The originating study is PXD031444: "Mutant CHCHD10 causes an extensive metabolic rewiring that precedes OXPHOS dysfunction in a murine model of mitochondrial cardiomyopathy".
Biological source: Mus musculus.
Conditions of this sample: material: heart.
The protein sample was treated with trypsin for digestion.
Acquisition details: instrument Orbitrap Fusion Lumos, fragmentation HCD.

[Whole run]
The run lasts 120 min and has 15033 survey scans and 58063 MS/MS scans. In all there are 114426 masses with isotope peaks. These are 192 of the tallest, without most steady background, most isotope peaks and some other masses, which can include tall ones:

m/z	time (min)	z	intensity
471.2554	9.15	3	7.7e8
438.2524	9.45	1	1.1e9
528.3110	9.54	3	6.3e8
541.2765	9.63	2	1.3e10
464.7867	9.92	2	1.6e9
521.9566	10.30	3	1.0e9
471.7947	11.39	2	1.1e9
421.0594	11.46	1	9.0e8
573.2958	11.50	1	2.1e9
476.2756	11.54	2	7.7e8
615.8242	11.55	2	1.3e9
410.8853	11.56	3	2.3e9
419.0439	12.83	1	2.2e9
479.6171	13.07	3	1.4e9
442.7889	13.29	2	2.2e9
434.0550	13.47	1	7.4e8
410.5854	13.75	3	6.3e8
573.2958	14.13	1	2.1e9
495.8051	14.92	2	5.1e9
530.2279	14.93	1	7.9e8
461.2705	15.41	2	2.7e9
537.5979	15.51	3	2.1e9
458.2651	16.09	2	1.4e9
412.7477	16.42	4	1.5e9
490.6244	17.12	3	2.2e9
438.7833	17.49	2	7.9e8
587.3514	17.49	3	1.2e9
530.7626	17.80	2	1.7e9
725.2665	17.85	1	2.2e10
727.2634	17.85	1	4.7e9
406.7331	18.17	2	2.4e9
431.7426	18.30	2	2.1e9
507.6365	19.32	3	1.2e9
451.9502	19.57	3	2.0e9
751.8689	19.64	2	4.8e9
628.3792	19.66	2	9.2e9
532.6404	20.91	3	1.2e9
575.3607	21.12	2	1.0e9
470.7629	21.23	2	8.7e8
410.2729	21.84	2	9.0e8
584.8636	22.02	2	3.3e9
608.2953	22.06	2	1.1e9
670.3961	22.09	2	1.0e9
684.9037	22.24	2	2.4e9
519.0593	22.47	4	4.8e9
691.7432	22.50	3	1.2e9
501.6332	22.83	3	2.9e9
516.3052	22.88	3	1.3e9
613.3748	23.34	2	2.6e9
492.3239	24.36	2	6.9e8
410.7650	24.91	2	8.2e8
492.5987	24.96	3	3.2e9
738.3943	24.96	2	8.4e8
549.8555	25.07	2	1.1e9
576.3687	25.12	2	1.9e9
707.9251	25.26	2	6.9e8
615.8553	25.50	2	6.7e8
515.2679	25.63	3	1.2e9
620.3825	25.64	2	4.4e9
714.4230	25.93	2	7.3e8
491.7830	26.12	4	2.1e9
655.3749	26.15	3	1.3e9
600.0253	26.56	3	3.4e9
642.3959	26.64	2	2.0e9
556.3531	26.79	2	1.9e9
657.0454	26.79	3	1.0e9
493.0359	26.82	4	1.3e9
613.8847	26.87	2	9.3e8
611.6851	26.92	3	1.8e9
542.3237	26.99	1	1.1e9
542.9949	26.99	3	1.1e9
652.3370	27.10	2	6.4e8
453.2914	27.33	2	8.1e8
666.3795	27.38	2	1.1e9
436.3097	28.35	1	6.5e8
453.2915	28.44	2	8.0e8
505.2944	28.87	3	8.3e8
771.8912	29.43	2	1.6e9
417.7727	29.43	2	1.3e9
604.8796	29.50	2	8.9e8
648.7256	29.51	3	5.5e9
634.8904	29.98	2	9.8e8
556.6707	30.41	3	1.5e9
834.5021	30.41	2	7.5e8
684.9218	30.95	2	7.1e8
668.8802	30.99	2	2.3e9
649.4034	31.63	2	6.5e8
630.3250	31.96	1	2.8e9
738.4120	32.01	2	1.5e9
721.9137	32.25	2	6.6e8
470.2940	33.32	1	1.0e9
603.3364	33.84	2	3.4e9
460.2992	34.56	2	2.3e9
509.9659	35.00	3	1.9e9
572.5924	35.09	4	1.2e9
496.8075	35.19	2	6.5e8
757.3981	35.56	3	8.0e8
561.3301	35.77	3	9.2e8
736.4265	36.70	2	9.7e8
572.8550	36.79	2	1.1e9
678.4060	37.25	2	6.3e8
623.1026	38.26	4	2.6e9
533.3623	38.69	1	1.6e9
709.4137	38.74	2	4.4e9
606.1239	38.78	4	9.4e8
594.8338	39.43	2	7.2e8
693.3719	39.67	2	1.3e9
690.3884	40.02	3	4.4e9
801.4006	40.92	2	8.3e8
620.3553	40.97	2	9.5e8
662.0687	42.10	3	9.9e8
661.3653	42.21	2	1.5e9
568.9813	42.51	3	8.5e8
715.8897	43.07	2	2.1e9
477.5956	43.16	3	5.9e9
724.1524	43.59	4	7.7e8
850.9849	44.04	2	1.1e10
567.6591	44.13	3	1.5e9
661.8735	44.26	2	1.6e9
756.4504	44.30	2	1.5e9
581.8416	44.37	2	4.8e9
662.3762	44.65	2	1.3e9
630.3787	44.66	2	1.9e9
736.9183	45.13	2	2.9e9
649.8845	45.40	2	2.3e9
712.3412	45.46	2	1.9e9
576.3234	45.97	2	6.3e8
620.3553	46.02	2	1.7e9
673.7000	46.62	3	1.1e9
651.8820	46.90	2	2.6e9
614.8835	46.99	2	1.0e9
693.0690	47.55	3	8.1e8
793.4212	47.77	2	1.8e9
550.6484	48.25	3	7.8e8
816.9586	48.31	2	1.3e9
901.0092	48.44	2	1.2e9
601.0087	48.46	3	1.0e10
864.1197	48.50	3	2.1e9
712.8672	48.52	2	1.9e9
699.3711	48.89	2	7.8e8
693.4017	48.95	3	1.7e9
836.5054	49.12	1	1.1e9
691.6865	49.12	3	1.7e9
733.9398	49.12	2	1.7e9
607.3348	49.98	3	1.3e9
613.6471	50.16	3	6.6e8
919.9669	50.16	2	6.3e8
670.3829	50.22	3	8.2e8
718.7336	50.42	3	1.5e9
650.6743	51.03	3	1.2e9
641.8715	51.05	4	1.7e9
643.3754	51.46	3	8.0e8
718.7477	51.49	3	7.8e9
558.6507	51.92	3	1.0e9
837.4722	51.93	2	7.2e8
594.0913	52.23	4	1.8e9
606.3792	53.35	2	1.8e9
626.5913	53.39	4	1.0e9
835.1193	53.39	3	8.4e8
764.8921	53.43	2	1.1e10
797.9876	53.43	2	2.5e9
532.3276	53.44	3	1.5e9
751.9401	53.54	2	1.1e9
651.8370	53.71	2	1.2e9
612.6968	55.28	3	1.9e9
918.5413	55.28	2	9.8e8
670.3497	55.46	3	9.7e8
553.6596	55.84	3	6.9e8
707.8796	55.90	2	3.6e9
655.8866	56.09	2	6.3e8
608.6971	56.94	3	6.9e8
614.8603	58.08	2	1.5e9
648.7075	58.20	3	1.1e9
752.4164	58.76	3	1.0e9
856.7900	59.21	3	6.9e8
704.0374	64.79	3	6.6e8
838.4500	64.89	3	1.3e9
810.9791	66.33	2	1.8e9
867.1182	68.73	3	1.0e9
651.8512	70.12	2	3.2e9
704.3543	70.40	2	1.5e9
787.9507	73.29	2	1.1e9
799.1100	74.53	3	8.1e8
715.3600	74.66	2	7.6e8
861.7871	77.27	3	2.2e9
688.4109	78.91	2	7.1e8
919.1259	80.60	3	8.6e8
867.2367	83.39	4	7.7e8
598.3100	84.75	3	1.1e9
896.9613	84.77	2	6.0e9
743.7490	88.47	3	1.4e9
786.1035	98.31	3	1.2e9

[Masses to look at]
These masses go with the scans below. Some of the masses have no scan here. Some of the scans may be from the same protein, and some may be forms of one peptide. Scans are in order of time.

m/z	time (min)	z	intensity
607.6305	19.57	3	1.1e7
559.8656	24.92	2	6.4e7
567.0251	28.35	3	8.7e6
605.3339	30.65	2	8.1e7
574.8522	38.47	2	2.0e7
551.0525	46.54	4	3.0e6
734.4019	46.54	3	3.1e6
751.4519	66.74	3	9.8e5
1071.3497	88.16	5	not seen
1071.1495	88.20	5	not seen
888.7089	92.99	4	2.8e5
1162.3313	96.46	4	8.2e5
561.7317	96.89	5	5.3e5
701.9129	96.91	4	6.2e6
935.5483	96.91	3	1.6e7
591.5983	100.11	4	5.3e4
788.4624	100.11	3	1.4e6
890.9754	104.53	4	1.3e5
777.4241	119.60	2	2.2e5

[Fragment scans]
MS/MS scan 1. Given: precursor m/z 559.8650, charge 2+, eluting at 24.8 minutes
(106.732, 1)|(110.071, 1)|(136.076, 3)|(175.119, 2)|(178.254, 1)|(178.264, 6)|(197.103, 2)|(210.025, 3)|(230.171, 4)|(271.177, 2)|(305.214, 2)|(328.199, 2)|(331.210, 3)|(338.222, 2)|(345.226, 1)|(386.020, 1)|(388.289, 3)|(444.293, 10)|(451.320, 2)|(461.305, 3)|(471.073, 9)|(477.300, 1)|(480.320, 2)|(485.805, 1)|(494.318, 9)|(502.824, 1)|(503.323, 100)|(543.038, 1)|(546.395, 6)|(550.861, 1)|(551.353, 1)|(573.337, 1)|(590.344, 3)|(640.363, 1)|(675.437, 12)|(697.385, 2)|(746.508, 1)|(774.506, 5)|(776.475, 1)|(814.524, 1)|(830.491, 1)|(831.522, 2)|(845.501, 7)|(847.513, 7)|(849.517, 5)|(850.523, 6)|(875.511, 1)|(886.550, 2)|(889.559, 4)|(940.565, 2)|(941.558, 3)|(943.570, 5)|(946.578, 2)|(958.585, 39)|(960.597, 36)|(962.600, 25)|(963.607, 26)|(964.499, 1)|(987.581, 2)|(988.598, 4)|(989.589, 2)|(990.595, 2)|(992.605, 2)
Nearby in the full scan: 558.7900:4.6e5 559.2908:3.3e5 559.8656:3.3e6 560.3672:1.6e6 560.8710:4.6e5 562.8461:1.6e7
Peaks accounted for: y6++ = 503.323, b3+ = 675.437, y4+ = 444.293, b6++ = 494.318, b2+ = 546.395, b4+ = 774.506, cleaved tag = 305.214, y2-NH3+ = 271.177, b5+ = 831.522, y3-NH3+ = 328.199, b6-NH3++ = 485.805, p-H2O++ = 550.861, y5+ = 573.337, p-NH3++ = 551.353, y3+ = 345.226, a4+ = 746.508
Best candidate: LK(tmtpro)EVGRI
Confidence: 0.99
From: Electron transfer flavoprotein subunit beta (Etfb, Q9DCW4)

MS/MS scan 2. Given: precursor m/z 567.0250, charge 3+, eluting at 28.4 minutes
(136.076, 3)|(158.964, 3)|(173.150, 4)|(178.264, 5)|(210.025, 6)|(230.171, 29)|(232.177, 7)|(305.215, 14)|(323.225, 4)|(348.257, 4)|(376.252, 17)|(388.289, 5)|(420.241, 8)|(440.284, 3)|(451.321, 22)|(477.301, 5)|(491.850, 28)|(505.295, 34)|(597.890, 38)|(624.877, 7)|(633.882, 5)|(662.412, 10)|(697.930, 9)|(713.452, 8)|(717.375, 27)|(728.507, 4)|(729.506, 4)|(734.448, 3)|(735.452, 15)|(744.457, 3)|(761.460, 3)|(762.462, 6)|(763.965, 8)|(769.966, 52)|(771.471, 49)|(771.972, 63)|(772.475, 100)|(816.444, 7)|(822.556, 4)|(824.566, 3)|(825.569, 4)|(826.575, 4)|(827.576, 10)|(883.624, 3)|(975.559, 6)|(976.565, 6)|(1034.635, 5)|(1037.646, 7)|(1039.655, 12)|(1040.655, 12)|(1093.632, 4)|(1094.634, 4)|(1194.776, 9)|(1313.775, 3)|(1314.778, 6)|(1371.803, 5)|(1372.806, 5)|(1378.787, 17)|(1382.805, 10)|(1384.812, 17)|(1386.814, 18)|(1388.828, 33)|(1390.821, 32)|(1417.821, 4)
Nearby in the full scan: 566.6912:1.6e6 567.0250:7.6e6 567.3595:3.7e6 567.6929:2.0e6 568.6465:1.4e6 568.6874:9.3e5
Peaks accounted for: y5++ = 597.890, b2+ = 505.295, y3++ = 491.850, b4+ = 717.375, y1+ = 451.321, b1+ = 376.252, cleaved tag = 305.215, y6++ = 662.412, y5+ = 1194.776, b6++ = 624.877, b5+ = 816.444, a2+ = 477.301, a1+ = 348.257, y2+ = 883.624, int(PDVK(tmtpro)) = 744.457
Best candidate: (tmtpro)-AEPDVK(tmtpro)K(tmtpro)
Confidence: 0.99
From: NADH dehydrogenase [ubiquinone] 1 alpha subcomplex subunit 5 (Ndufa5, Q9CPP6)

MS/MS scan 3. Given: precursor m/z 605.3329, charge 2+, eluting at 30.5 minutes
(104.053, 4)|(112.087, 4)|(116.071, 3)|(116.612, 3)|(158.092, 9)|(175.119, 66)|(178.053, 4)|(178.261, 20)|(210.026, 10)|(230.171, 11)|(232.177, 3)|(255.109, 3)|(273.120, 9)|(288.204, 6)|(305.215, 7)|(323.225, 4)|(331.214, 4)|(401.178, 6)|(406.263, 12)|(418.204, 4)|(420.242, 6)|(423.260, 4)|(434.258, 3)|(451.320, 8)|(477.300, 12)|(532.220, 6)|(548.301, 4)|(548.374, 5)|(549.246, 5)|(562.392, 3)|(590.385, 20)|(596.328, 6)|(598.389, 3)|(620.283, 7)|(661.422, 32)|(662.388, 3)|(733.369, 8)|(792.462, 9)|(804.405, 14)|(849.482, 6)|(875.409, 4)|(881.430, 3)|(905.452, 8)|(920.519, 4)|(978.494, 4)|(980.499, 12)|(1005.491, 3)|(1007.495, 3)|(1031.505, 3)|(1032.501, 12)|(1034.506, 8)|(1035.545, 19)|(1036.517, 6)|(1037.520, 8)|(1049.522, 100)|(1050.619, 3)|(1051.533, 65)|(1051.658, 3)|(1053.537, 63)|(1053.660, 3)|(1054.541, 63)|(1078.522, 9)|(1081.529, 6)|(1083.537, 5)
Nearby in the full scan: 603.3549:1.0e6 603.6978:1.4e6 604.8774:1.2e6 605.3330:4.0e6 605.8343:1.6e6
Peaks accounted for: y1+ = 175.119, b4+ = 661.422, b3+ = 590.385, b8+ = 1035.545, y8+ = 804.405, b2+ = 477.300, b1+ = 406.263, b5+ = 792.462, y2-NH3+ = 273.120, y1-NH3+ = 158.092, y7+ = 733.369, cleaved tag = 305.215, y6+ = 620.283, p-H2O++ = 596.328, b6+ = 849.482, y4-NH3+ = 401.178, y5-NH3+ = 532.220, y5+ = 549.246, y4+ = 418.204, R-NH3 immonium = 112.087, b7+ = 920.519, M immonium = 104.053, a3+ = 562.392
Best candidate: (tmtpro)-TALAMGADR
Confidence: 0.99
From: Electron transfer flavoprotein subunit beta (Etfb, Q9DCW4)

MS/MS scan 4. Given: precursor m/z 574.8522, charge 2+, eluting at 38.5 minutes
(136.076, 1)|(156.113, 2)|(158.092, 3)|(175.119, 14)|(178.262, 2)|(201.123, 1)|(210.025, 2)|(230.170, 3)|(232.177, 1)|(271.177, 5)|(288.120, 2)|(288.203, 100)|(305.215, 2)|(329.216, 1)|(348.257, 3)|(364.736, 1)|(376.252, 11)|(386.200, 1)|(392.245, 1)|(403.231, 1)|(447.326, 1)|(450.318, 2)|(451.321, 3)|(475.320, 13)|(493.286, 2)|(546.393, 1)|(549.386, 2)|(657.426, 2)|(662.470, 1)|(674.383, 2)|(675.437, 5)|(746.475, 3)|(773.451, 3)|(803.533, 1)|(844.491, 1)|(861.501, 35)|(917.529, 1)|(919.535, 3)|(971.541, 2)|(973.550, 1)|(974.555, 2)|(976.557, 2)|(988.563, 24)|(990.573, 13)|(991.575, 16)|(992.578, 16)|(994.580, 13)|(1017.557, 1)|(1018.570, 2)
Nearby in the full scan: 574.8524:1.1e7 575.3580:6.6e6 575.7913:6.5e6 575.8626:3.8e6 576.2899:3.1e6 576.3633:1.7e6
Peaks accounted for: y2+ = 288.203, b6+ = 861.501, y1+ = 175.119, b2+ = 475.320, b1+ = 376.252, y2-NH3+ = 271.177, b4+ = 675.437, y7+ = 773.451, b5+ = 746.475, a1+ = 348.257, y1-NH3+ = 158.092, cleaved tag = 305.215, int(TAD) = 288.120, y6+ = 674.383, b4-H2O+ = 657.426, a2+ = 447.326, y3+ = 403.231, y3-NH3+ = 386.200, int(VT) = 201.123, a3+ = 546.393
Best candidate: (tmtpro)-AVVTADLR
Confidence: 0.99
From: Electron transfer flavoprotein subunit beta (Etfb, Q9DCW4)

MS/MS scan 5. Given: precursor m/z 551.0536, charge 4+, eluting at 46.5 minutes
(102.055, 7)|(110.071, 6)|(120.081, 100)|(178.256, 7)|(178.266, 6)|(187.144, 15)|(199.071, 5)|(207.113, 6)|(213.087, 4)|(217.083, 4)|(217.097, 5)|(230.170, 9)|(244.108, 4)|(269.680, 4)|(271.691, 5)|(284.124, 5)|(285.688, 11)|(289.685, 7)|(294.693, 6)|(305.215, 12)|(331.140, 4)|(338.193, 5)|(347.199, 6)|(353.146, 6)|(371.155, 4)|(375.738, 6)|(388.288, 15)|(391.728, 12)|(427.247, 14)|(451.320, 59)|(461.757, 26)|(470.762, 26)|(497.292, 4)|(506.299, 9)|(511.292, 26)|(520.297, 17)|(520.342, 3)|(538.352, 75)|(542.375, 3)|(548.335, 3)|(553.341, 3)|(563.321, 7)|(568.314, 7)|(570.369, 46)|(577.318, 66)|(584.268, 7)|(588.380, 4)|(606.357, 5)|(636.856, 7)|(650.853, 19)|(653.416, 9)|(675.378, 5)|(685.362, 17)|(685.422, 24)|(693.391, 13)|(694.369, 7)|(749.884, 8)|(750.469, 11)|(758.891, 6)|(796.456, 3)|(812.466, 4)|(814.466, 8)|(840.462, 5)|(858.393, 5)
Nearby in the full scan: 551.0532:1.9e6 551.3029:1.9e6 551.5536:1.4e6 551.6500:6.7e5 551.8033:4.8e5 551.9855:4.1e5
Peaks accounted for: F immonium = 120.081, y2+ = 538.352, b8++ = 577.318, y1+ = 451.320, b2+ = 570.369, b6-H2O++ = 461.757, b7-H2O++ = 511.292, b6++ = 470.762, y3+ = 685.422, b9++ = 650.853, b7++ = 520.297, b10-H2O++ = 685.362, b5++ = 427.247, b4++ = 391.728, cleaved tag = 305.215, b2++ = 285.688, b11-H2O++ = 749.884, y4+ = 814.466, E immonium = 102.055, b8-H2O++ = 568.314, int(PDASVN) = 584.268, b10++ = 694.369, b11++ = 758.891, b7+++ = 347.199, H immonium = 110.071, int(PDA) = 284.124, int(SE-H2O) = 199.071, int(PDAS) = 371.155, int(PD) = 213.087, y2++ = 269.680, int(SE) = 217.083, b2-NH3+ = 553.341, a2+ = 542.375, y4-H2O+ = 796.456, y2-H2O+ = 520.342
Best candidate: (tmtpro)-KHPDASVNFSEFSK(tmtpro)
Confidence: 0.60
Runners-up: K(tmtpro)HPDASVNFSEFSK(tmtpro) (confidence 0.40)
From: High mobility group protein B1 (Hmgb1, P63158)

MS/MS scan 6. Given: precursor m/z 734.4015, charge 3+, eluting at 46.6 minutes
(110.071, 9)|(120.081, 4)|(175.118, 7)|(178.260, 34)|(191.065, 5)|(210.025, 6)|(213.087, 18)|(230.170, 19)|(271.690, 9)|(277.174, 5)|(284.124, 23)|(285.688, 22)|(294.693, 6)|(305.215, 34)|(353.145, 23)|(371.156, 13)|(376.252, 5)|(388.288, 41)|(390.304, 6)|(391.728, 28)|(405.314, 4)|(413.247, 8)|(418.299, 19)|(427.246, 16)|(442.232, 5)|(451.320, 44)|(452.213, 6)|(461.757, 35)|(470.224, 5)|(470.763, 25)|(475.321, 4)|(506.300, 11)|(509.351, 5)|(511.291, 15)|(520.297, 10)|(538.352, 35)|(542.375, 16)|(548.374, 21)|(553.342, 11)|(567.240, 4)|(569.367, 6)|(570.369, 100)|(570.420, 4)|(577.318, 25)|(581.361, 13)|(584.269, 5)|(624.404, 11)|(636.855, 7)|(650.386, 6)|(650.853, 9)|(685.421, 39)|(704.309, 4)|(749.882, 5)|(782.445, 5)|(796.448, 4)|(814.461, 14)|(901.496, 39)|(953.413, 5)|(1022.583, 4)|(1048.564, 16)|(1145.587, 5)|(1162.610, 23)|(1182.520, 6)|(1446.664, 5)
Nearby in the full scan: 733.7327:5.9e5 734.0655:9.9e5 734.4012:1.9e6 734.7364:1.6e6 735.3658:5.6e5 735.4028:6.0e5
Peaks accounted for: b2+ = 570.369, y1+ = 451.320, y3+ = 685.421, y5+ = 901.496, y2+ = 538.352, b6-H2O++ = 461.757, cleaved tag = 305.215, b4++ = 391.728, b8++ = 577.318, b6++ = 470.763, int(PDA) = 284.124, y7+ = 1162.610, b2++ = 285.688, int(PD) = 213.087, y6+ = 1048.564, a2+ = 542.375, b5++ = 427.246, b7-H2O++ = 511.291, y4+ = 814.461, int(PDAS) = 371.156, b2-NH3+ = 553.342, b7++ = 520.297, H immonium = 110.071, b9++ = 650.853, int(PDASV) = 470.224, b2-NH3++ = 277.174, int(PDASVN) = 584.269, b11-H2O++ = 749.882, b4+ = 782.445, y7-NH3+ = 1145.587, F immonium = 120.081, a1+ = 405.314, y4-H2O+ = 796.448
Best candidate: (tmtpro)-KHPDASVNFSEFSK(tmtpro)
Confidence: 0.65
Runners-up: K(tmtpro)HPDASVNFSEFSK(tmtpro) (confidence 0.30)
From: High mobility group protein B1 (Hmgb1, P63158)

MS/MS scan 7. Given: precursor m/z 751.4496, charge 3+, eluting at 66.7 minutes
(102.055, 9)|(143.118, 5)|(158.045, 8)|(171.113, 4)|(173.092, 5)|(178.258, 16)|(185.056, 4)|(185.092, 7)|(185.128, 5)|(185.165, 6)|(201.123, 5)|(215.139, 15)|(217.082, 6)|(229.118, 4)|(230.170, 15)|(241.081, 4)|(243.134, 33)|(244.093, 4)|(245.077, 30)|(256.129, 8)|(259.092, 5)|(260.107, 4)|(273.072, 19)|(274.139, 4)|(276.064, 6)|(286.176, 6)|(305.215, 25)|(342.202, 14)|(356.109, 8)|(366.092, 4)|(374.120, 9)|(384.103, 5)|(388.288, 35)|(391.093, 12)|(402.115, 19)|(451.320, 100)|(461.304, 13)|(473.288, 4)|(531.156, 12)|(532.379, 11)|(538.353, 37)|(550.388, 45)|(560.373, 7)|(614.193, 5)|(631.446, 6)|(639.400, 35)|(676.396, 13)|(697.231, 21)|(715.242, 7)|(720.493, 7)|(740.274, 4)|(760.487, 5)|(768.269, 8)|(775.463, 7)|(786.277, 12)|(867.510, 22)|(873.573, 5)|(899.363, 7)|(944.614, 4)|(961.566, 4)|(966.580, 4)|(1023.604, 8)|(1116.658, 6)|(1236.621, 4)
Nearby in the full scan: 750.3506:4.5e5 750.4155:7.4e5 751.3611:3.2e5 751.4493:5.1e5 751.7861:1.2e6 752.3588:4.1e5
Peaks accounted for: y1+ = 451.320, y2+ = 538.353, y3+ = 639.400, b2+ = 243.134, cleaved tag = 305.215, y5+ = 867.510, a2+ = 215.139, b3+ = 342.202, int(K(tmtpro)AGD) = 676.396, E immonium = 102.055, y7+ = 1023.604, int(VVK(tmtpro)) = 631.446, b8+ = 1116.658, b5+ = 873.573, int(EVVK(tmtpro)) = 760.487, b6+ = 944.614, int(AGD) = 244.093, y6+ = 966.580
Best candidate: IEVVK(tmtpro)AGDLGVDLTSK(tmtpro)
Confidence: 0.99
From: Electron transfer flavoprotein subunit beta (Etfb, Q9DCW4)

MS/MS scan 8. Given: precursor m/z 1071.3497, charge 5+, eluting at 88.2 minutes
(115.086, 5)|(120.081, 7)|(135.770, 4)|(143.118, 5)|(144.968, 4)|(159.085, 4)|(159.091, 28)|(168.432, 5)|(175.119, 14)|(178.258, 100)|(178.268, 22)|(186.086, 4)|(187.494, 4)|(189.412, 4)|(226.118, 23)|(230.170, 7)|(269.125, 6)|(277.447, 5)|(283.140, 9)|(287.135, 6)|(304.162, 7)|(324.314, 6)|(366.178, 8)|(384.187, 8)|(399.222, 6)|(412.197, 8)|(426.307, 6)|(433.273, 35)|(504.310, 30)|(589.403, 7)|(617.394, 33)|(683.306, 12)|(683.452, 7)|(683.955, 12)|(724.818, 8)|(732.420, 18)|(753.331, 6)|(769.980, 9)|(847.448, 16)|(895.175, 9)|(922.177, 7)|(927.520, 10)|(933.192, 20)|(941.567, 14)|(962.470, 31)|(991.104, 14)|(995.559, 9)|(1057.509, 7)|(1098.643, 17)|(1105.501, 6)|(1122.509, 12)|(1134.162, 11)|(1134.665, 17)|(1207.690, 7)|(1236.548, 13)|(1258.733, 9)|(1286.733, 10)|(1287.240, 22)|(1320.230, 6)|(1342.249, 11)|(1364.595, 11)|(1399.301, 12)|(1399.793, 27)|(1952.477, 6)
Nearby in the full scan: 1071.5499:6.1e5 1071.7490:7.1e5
Peaks accounted for: b1+ = 433.273, b3+ = 617.394, b6+ = 962.470, b2+ = 504.310, W immonium = 159.091, y20++ 13C = 1399.793, int(PQ) = 226.118, y18++ 13C = 1287.240, y20+++ = 933.192, b4+ = 732.420, y15++ 13C = 1134.665, y14++ = 1098.643, b5+ = 847.448, y12++ = 991.104, y11++ = 941.567, y1+ = 175.119, b8+ = 1236.548, y6++ = 683.955, y20++ = 1399.301, b7+ = 1122.509, b9+ = 1364.595, y19-NH3++ = 1342.249, y15++ = 1134.162, y18++ = 1286.733, y8++ = 769.980, int(PQG) = 283.140, int(PQGT) = 384.187, int(WPQ) = 412.197, y16++ = 1207.690, a3+ = 589.403, y2+ = 304.162, F immonium = 120.081, int(GLLD) = 399.222, y2-NH3+ = 287.135, int(GQ) = 186.086
Best candidate: (tmtpro)-QAIDDDC(cam)NQTGQM(ox)TAGLLDWPQGTFASQVTLEGDK(tmtpro)VK(tmtpro)VER isolated at M+2
Confidence: 0.55
Runners-up: (tmtpro)-QAIDDDC(cam)NQTGQMTAGLLDW(ox)PQGTFASQVTLEGDK(tmtpro)VK(tmtpro)VER isolated at M+2 (confidence 0.20); (tmtpro)-QAIDDDC(cam)NQTGQM(ox)TAGLLDWPQ(deam)GTFASQVTLEGDK(tmtpro)VK(tmtpro)VER isolated at M+1 (confidence 0.10); (tmtpro)-QAIDDDC(cam)NQTGQ(deam)M(ox)TAGLLDWPQGTFASQVTLEGDK(tmtpro)VK(tmtpro)VER isolated at M+1 (confidence 0.05)
From: Electron transfer flavoprotein subunit beta (Etfb, Q9DCW4)

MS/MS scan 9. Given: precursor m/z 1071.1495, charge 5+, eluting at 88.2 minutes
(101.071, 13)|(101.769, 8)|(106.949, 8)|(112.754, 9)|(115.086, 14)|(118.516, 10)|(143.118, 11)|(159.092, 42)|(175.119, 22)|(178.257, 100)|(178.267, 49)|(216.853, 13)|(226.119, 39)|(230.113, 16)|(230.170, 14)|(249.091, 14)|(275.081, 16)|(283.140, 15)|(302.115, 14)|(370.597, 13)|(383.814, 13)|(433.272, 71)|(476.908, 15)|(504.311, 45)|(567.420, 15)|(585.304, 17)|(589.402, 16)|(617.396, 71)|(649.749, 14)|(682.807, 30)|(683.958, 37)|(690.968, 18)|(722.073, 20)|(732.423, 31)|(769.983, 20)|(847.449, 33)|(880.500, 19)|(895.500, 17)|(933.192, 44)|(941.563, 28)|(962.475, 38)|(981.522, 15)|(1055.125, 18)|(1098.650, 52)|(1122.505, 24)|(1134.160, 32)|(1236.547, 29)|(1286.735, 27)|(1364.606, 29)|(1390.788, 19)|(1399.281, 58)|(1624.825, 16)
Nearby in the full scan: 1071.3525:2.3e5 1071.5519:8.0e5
Peaks accounted for: b1+ = 433.272, b3+ = 617.396, y20++ = 1399.281, y14++ = 1098.650, b2+ = 504.311, y20+++ = 933.192, W immonium = 159.092, int(PQ) = 226.119, b6+ = 962.475, y6++ = 683.958, b5+ = 847.449, y15++ = 1134.160, b4+ = 732.423, b9+ = 1364.606, b8+ = 1236.547, y11++ = 941.563, y18++ = 1286.735, b7+ = 1122.505, y1+ = 175.119, y8++ = 769.983, y20-NH3++ = 1390.788, y13++ = 1055.125, int(QT) = 230.113, int(C(cam)N) = 275.081, a3+ = 589.402, int(PQG) = 283.140, int(M(ox)T) = 249.091, int(DW) = 302.115, Q immonium = 101.071
Best candidate: (tmtpro)-QAIDDDC(cam)NQTGQM(ox)TAGLLDWPQGTFASQVTLEGDK(tmtpro)VK(tmtpro)VER isolated at M+1
Confidence: 0.60
Runners-up: (tmtpro)-QAIDDDC(cam)NQTGQMTAGLLDW(ox)PQGTFASQVTLEGDK(tmtpro)VK(tmtpro)VER isolated at M+1 (confidence 0.25); other (confidence 0.15)
From: Electron transfer flavoprotein subunit beta (Etfb, Q9DCW4)

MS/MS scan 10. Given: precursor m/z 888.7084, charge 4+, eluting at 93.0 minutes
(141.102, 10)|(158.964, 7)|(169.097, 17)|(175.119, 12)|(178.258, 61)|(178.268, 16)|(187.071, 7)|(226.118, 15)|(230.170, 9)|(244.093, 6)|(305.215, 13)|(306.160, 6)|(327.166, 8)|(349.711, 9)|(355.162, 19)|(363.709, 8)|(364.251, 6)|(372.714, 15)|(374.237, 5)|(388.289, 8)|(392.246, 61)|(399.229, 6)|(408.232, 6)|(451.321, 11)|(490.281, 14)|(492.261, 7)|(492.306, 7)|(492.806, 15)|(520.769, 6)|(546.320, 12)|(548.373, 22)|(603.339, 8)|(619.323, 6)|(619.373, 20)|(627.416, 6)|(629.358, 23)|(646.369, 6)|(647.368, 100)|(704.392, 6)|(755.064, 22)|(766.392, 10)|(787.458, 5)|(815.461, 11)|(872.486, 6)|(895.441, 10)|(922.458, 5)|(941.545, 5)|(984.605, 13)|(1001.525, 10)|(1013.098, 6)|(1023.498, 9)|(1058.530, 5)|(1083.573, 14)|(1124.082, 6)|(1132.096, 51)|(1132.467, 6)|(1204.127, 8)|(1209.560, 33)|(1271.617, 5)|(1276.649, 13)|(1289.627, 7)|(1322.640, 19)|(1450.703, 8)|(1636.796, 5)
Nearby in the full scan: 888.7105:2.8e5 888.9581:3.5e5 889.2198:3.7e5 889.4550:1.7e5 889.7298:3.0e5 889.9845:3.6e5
Peaks accounted for: b4+ = 647.368, b1+ = 392.246, y16++ = 1132.096, y10+ = 1209.560, b4-H2O+ = 629.358, y16+++ = 755.064, a4+ = 619.373, y11+ = 1322.640, int(PAGE) = 355.162, int(PA) = 169.097, int(PAG) = 226.118, y15++ = 1083.573, y4+ = 490.281, cleaved tag = 305.215, b3+ = 546.320, y1+ = 175.119, b6+ = 815.461, y6+ = 766.392, y7+ = 895.441, int(PA-CO) = 141.102, b8+ = 1001.525, y8+ = 1023.498, y12+ = 1450.703, int(GTPA) = 327.166, y18++ = 1204.127, b12+ = 1289.627, int(GE) = 187.071, y2+ = 306.160, y5+ = 619.323, int(GEG) = 244.093, int(PPK(tmtpro)) = 627.416, a1+ = 364.251, b7+ = 872.486, b12-H2O+ = 1271.617, y13+ = 1636.796, b9+ = 1058.530
Best candidate: (tmtpro)-SPGTPAGEGSGSPPK(tmtpro)WQIGEQEFEALMR
Confidence: 0.99
From: Alpha-adducin (Add1, Q9QYC0)

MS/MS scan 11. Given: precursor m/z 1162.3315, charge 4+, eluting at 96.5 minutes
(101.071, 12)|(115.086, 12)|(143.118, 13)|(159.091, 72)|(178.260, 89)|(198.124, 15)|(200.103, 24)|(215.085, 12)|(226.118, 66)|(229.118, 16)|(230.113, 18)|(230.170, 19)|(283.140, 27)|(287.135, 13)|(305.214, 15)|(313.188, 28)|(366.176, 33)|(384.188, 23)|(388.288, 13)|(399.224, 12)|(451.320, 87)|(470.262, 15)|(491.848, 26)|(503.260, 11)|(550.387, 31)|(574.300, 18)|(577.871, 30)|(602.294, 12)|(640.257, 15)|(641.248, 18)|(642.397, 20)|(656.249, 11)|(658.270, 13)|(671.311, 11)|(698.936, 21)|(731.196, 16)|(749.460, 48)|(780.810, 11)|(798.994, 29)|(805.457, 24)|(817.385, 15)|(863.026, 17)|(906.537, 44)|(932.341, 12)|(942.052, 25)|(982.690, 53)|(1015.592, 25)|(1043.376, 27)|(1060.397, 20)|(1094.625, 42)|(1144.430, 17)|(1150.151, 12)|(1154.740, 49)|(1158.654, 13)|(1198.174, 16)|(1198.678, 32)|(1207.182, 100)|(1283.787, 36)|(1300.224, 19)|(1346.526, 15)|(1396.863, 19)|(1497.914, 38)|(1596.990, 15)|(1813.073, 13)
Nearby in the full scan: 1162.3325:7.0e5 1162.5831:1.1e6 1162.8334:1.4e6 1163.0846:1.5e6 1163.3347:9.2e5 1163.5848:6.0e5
Peaks accounted for: y17++ = 1207.182, y1+ = 451.320, W immonium = 159.091, int(PQ) = 226.118, y3+ = 982.690, y5+ = 1154.740, y8++ = 749.460, y11++ = 906.537, y15++ = 1094.625, y8+ = 1497.914, y6+ = 1283.787, y17-NH3++ = 1198.678, y2+ = 550.387, y5++ = 577.871, y9++ = 798.994, b3+ = 313.188, b9-NH3+ = 1043.376, int(PQG) = 283.140, y3++ = 491.848, y12++ = 942.052, y13++ = 1015.592, b2+ = 200.103, int(PQGT) = 384.188, y7++ = 698.936, b9+ = 1060.397, y6++ = 642.397, y7+ = 1396.863, y18++ = 1300.224, int(QT) = 230.113, y10++ = 863.026, b10-NH3+ = 1144.430, int(ID) = 229.118, y17-H2O++ = 1198.174, b12+ = 1346.526, cleaved tag = 305.214, int(PQ-CO) = 198.124, b6-H2O+ = 640.257, y9+ = 1596.990, b6+ = 658.270, y16++ = 1158.654, int(QTG) = 287.135, b8+ = 932.341, int(GLLD) = 399.224, y16-NH3++ = 1150.151, a1+ = 101.071, int(PQGTFA) = 602.294
Best candidate: QAIDDDC(cam)NQTGQMTAGLLDWPQGTFASQVTLEGDK(tmtpro)VK(tmtpro)
Confidence: 0.99
From: Electron transfer flavoprotein subunit beta (Etfb, Q9DCW4)

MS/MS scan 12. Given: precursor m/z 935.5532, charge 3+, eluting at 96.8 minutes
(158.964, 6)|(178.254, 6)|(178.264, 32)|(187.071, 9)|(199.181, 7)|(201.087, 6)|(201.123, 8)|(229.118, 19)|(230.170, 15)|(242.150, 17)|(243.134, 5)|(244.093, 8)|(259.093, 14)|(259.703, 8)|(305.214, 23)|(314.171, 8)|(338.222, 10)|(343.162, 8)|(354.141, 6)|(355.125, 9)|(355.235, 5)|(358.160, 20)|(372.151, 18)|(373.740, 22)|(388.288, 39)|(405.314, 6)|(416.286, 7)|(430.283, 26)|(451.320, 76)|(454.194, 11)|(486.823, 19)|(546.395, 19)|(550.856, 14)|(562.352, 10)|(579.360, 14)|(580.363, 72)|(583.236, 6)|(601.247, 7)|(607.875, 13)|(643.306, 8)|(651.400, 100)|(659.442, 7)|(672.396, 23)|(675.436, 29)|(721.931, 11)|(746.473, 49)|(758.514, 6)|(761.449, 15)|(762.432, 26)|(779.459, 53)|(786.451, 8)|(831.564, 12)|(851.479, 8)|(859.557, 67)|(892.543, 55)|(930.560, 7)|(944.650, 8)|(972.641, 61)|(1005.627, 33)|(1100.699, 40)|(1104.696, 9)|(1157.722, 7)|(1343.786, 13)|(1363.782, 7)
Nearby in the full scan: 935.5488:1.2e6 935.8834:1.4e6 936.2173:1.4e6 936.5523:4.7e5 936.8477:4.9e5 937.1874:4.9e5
Peaks accounted for: y3+ = 651.400, y1+ = 451.320, y2+ = 580.363, b5+ = 859.557, b6+ = 972.641, y5+ = 892.543, y4+ = 779.459, b4+ = 746.473, b7+ = 1100.699, y6+ = 1005.627, b3+ = 675.436, b5++ = 430.283, y4-NH3+ = 762.432, b10++ = 672.396, cleaved tag = 305.214, b4++ = 373.740, int(EVE) = 358.160, b2+ = 546.395, b6++ = 486.823, int(EV) = 229.118, int(QGGE) = 372.151, int(LQ) = 242.150, y4-H2O+ = 761.449, b7++ = 550.856, b8++ = 579.360, int(EE) = 259.093, b9++ = 607.875, b10+ = 1343.786, a5+ = 831.564, b11++ = 721.931, b3++ = 338.222, y2-H2O+ = 562.352, y7+ = 1104.696, int(GE) = 187.071, int(EV-CO) = 201.123, int(LEA) = 314.171, int(GGEV) = 343.162, int(GGE) = 244.093, a6+ = 944.650, b12++ = 786.451, b8+ = 1157.722, a1+ = 405.314, int(EA) = 201.087, int(LLQ) = 355.235, int(LE) = 243.134
Best candidate: K(tmtpro)LEALLQGGEVEEVILQAEK(tmtpro)
Confidence: 0.90
Runners-up: (tmtpro)-KLEALLQGGEVEEVILQAEK(tmtpro) (confidence 0.05)
From: NADH dehydrogenase [ubiquinone] 1 alpha subcomplex subunit 5 (Ndufa5, Q9CPP6)

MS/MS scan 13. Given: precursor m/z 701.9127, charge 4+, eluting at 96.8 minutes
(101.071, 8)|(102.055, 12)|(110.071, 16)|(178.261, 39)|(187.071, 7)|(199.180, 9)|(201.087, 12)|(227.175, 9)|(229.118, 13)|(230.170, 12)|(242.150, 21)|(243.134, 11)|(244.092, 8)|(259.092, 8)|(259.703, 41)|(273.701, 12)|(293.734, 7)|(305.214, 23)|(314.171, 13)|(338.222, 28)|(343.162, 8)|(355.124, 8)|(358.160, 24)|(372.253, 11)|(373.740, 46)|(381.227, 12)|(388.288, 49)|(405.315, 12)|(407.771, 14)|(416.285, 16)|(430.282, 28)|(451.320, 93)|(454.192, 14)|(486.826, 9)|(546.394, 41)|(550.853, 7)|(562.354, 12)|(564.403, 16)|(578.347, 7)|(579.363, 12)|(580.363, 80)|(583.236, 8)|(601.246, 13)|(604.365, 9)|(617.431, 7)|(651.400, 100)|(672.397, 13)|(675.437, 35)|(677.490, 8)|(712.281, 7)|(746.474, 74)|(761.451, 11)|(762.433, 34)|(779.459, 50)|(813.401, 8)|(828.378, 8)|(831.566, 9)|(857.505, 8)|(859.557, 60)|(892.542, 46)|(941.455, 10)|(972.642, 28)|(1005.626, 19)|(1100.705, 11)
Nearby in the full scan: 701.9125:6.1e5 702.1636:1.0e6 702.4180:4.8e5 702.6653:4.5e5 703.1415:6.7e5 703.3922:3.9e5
Same neutral mass as scan 12, in a different charge state and at about the same time. Shared peaks include that scan's b8++, b10++, y1+, y2+, y3+, y4+, y5+ and y6+.
Peaks accounted for: y3+ = 651.400, y1+ = 451.320, y2+ = 580.363, b4+ = 746.474, b5+ = 859.557, y4+ = 779.459, b4++ = 373.740, y5+ = 892.542, b2+ = 546.394, b3+ = 675.437, y4-NH3+ = 762.433, b5++ = 430.282, b6+ = 972.642, b3++ = 338.222, int(EVE) = 358.160, cleaved tag = 305.214, int(LQ) = 242.150, y6+ = 1005.626, int(EV) = 229.118, b10++ = 672.397, int(LEA) = 314.171, b8++ = 579.363, int(EA) = 201.087, E immonium = 102.055, y4-H2O++ = 381.227, b2++ = 273.701, y2-H2O+ = 562.354, a1+ = 405.315, b7+ = 1100.705, int(LE) = 243.134, y4-H2O+ = 761.451, b6++ = 486.826, a5+ = 831.566, int(LL) = 227.175, int(LL-CO) = 199.180, int(EE) = 259.092, Q immonium = 101.071, int(GGE) = 244.092, int(GGEV) = 343.162, b7++ = 550.853, int(GE) = 187.071
Best candidate: K(tmtpro)LEALLQGGEVEEVILQAEK(tmtpro)
Confidence: 0.85
Runners-up: (tmtpro)-KLEALLQGGEVEEVILQAEK(tmtpro) (confidence 0.10)
From: NADH dehydrogenase [ubiquinone] 1 alpha subcomplex subunit 5 (Ndufa5, Q9CPP6)

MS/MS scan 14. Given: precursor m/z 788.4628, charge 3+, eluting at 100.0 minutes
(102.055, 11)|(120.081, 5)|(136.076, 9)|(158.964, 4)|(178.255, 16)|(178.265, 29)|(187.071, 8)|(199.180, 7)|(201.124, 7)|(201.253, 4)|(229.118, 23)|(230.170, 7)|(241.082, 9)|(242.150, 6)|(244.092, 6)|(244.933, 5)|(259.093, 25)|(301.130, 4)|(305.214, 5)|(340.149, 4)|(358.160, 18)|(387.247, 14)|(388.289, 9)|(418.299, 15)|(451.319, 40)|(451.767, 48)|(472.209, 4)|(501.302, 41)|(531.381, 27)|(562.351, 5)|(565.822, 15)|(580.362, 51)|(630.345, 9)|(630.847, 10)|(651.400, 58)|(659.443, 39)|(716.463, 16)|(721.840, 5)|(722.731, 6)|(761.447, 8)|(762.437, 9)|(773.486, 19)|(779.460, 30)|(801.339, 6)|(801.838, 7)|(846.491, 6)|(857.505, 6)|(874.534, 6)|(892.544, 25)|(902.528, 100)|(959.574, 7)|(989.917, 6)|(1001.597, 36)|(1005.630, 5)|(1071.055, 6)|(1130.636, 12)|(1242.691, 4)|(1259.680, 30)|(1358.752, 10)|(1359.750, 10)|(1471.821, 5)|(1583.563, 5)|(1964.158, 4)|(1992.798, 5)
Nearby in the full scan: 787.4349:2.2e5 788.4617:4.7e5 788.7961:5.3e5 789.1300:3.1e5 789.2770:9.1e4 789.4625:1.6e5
Relative to scan 13, this peptide measures about 441.26 Da lighter. Recurring here: scan 13's y1+, y2+, y3+, y4+, y5+ and y6+. Moved by the same mass: scan 13's b5+ to 418.299 (b1+ here), b6+ to 531.381 (b2+ here), b7+ to 659.443 (b3+ here).
Peaks accounted for: b6+ = 902.528, y3+ = 651.400, y2+ = 580.362, y1+ = 451.319, b3+ = 659.443, b7+ = 1001.597, y4+ = 779.460, b9+ = 1259.680, b2+ = 531.381, y5+ = 892.544, int(EE) = 259.093, int(EV) = 229.118, b5+ = 773.486, int(EVE) = 358.160, b4+ = 716.463, b1+ = 418.299, b8+ = 1130.636, E immonium = 102.055, b10+ 13C = 1359.750, b10+ = 1358.752, y4-NH3+ = 762.437, int(EE-H2O) = 241.082, int(GE) = 187.071, y4-H2O+ = 761.447, int(EV-CO) = 201.124, y5-H2O+ = 874.534, int(LQ) = 242.150, int(GGE) = 244.092, y2-H2O+ = 562.351, cleaved tag = 305.214, b11+ = 1471.821, y6+ = 1005.630, int(EVE-H2O) = 340.149
Best candidate: (tmtpro)-LLQGGEVEEVILQAEK(tmtpro)
Confidence: 0.99
From: NADH dehydrogenase [ubiquinone] 1 alpha subcomplex subunit 5 (Ndufa5, Q9CPP6)

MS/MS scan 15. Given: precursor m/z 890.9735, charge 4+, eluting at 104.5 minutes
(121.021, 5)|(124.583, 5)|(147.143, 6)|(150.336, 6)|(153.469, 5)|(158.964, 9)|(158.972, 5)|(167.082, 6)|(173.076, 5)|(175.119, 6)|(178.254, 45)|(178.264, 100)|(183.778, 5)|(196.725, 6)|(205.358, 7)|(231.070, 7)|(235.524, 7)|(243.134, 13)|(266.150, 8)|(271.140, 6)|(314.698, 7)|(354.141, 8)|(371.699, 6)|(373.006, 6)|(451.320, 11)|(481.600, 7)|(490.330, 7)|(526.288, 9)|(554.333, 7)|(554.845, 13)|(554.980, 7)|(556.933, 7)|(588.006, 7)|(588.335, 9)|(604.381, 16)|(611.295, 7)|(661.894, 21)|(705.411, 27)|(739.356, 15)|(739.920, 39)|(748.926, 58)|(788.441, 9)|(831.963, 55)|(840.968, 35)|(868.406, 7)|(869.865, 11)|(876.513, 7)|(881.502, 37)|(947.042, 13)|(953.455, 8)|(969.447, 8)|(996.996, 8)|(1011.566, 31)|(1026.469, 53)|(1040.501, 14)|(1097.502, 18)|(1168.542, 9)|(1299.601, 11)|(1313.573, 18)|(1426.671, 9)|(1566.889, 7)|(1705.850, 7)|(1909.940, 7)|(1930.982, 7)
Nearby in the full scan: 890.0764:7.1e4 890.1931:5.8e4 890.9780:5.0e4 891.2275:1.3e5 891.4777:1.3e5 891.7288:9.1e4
Peaks accounted for: b8++ = 748.926, b10-H2O++ = 831.963, y9+ = 1026.469, b8-H2O++ = 739.920, b11-H2O++ = 881.502, b10++ = 840.968, b13++ = 1011.566, b7++ = 705.411, b6++ = 661.894, y12+ = 1313.573, y10+ = 1097.502, b5++ = 604.381, y6+ = 739.356, b4++ = 554.845, int(EI) = 243.134, b12++ = 947.042, y13+ = 1426.671, b9-H2O++ = 788.441, int(PSVLE) = 526.288, y8+ = 969.447, y7+ = 868.406, b3++ = 490.330, y5+ = 611.295, y1+ = 175.119
Best candidate: (tmtpro)-K(tmtpro)EIEVDSSPSVLEILDTAGTEQFASMR
Confidence: 0.99
From: Ras-related protein Rap-2a (Rap2a, Q80ZJ1) (or a close relative)

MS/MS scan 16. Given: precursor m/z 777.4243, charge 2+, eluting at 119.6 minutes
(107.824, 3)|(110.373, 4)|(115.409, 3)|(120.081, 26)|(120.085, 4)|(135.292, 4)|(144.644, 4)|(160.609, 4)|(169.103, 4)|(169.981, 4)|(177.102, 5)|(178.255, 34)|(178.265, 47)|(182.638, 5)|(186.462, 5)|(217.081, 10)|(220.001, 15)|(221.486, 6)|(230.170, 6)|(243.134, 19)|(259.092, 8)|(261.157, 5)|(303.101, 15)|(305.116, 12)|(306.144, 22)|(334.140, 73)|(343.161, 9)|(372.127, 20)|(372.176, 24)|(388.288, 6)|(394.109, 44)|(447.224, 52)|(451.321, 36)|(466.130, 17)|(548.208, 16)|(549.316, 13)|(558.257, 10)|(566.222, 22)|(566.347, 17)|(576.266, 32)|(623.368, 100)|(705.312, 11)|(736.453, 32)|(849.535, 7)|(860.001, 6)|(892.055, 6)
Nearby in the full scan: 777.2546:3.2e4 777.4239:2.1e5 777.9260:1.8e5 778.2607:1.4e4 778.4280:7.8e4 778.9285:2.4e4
Peaks accounted for: y3+ = 623.368, b3+ = 334.140, b4+ = 447.224, y1+ = 451.321, b5+ = 576.266, y4+ = 736.453, F immonium = 120.081, int(LEE) = 372.176, a3+ = 306.144, int(LE) = 243.134, y2+ = 566.347, y2-NH3+ = 549.316, b6+ = 705.312, b5-H2O+ = 558.257, int(EE) = 259.092, y5+ = 849.535
Best candidate: (ac)-SGFLEELLGDK(tmtpro)
Confidence: 0.99
From: Nucleoredoxin (Nxn, P97346)

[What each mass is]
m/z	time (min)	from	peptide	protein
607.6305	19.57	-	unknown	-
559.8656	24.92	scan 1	LK(tmtpro)EVGRI	Etfb
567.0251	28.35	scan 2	(tmtpro)-AEPDVK(tmtpro)K(tmtpro)	Ndufa5
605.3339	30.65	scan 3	(tmtpro)-TALAMGADR	Etfb
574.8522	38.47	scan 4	(tmtpro)-AVVTADLR	Etfb
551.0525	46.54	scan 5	(tmtpro)-KHPDASVNFSEFSK(tmtpro) (site uncertain)	Hmgb1
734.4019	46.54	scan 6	(tmtpro)-KHPDASVNFSEFSK(tmtpro) (site uncertain)	Hmgb1
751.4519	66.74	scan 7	IEVVK(tmtpro)AGDLGVDLTSK(tmtpro)	Etfb
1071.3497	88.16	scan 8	(tmtpro)-QAIDDDC(cam)NQTGQM(ox)TAGLLDWPQGTFASQVTLEGDK(tmtpro)VK(tmtpro)VER isolated at M+2 (modification uncertain)	Etfb
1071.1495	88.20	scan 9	(tmtpro)-QAIDDDC(cam)NQTGQM(ox)TAGLLDWPQGTFASQVTLEGDK(tmtpro)VK(tmtpro)VER isolated at M+1 (site uncertain)	Etfb
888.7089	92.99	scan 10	(tmtpro)-SPGTPAGEGSGSPPK(tmtpro)WQIGEQEFEALMR	Add1
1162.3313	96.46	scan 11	QAIDDDC(cam)NQTGQMTAGLLDWPQGTFASQVTLEGDK(tmtpro)VK(tmtpro)	Etfb
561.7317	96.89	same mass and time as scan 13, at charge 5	K(tmtpro)LEALLQGGEVEEVILQAEK(tmtpro) (site uncertain)	Ndufa5
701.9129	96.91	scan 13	K(tmtpro)LEALLQGGEVEEVILQAEK(tmtpro) (site uncertain)	Ndufa5
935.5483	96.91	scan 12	K(tmtpro)LEALLQGGEVEEVILQAEK(tmtpro) (site uncertain)	Ndufa5
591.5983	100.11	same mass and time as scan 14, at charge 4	(tmtpro)-LLQGGEVEEVILQAEK(tmtpro)	Ndufa5
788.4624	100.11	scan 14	(tmtpro)-LLQGGEVEEVILQAEK(tmtpro)	Ndufa5
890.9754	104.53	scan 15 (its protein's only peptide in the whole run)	(tmtpro)-K(tmtpro)EIEVDSSPSVLEILDTAGTEQFASMR	Rap2a (or a close relative) (rests on one peptide)
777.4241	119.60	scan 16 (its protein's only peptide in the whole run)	(ac)-SGFLEELLGDK(tmtpro)	Nxn (rests on one peptide)

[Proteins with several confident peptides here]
- Scans 1, 3, 4, 7, 8, 9 and 11: 6 peptides of Electron transfer flavoprotein subunit beta (Etfb, Q9DCW4). These scans cover residues 77-85, 125-164, 179-186, 206-221 and 249-255 of its 255 residues.
- Scans 2, 12, 13 and 14: 3 peptides of NADH dehydrogenase [ubiquinone] 1 alpha subcomplex subunit 5 (Ndufa5, Q9CPP6). These scans cover residues 61-86 of its 116 residues.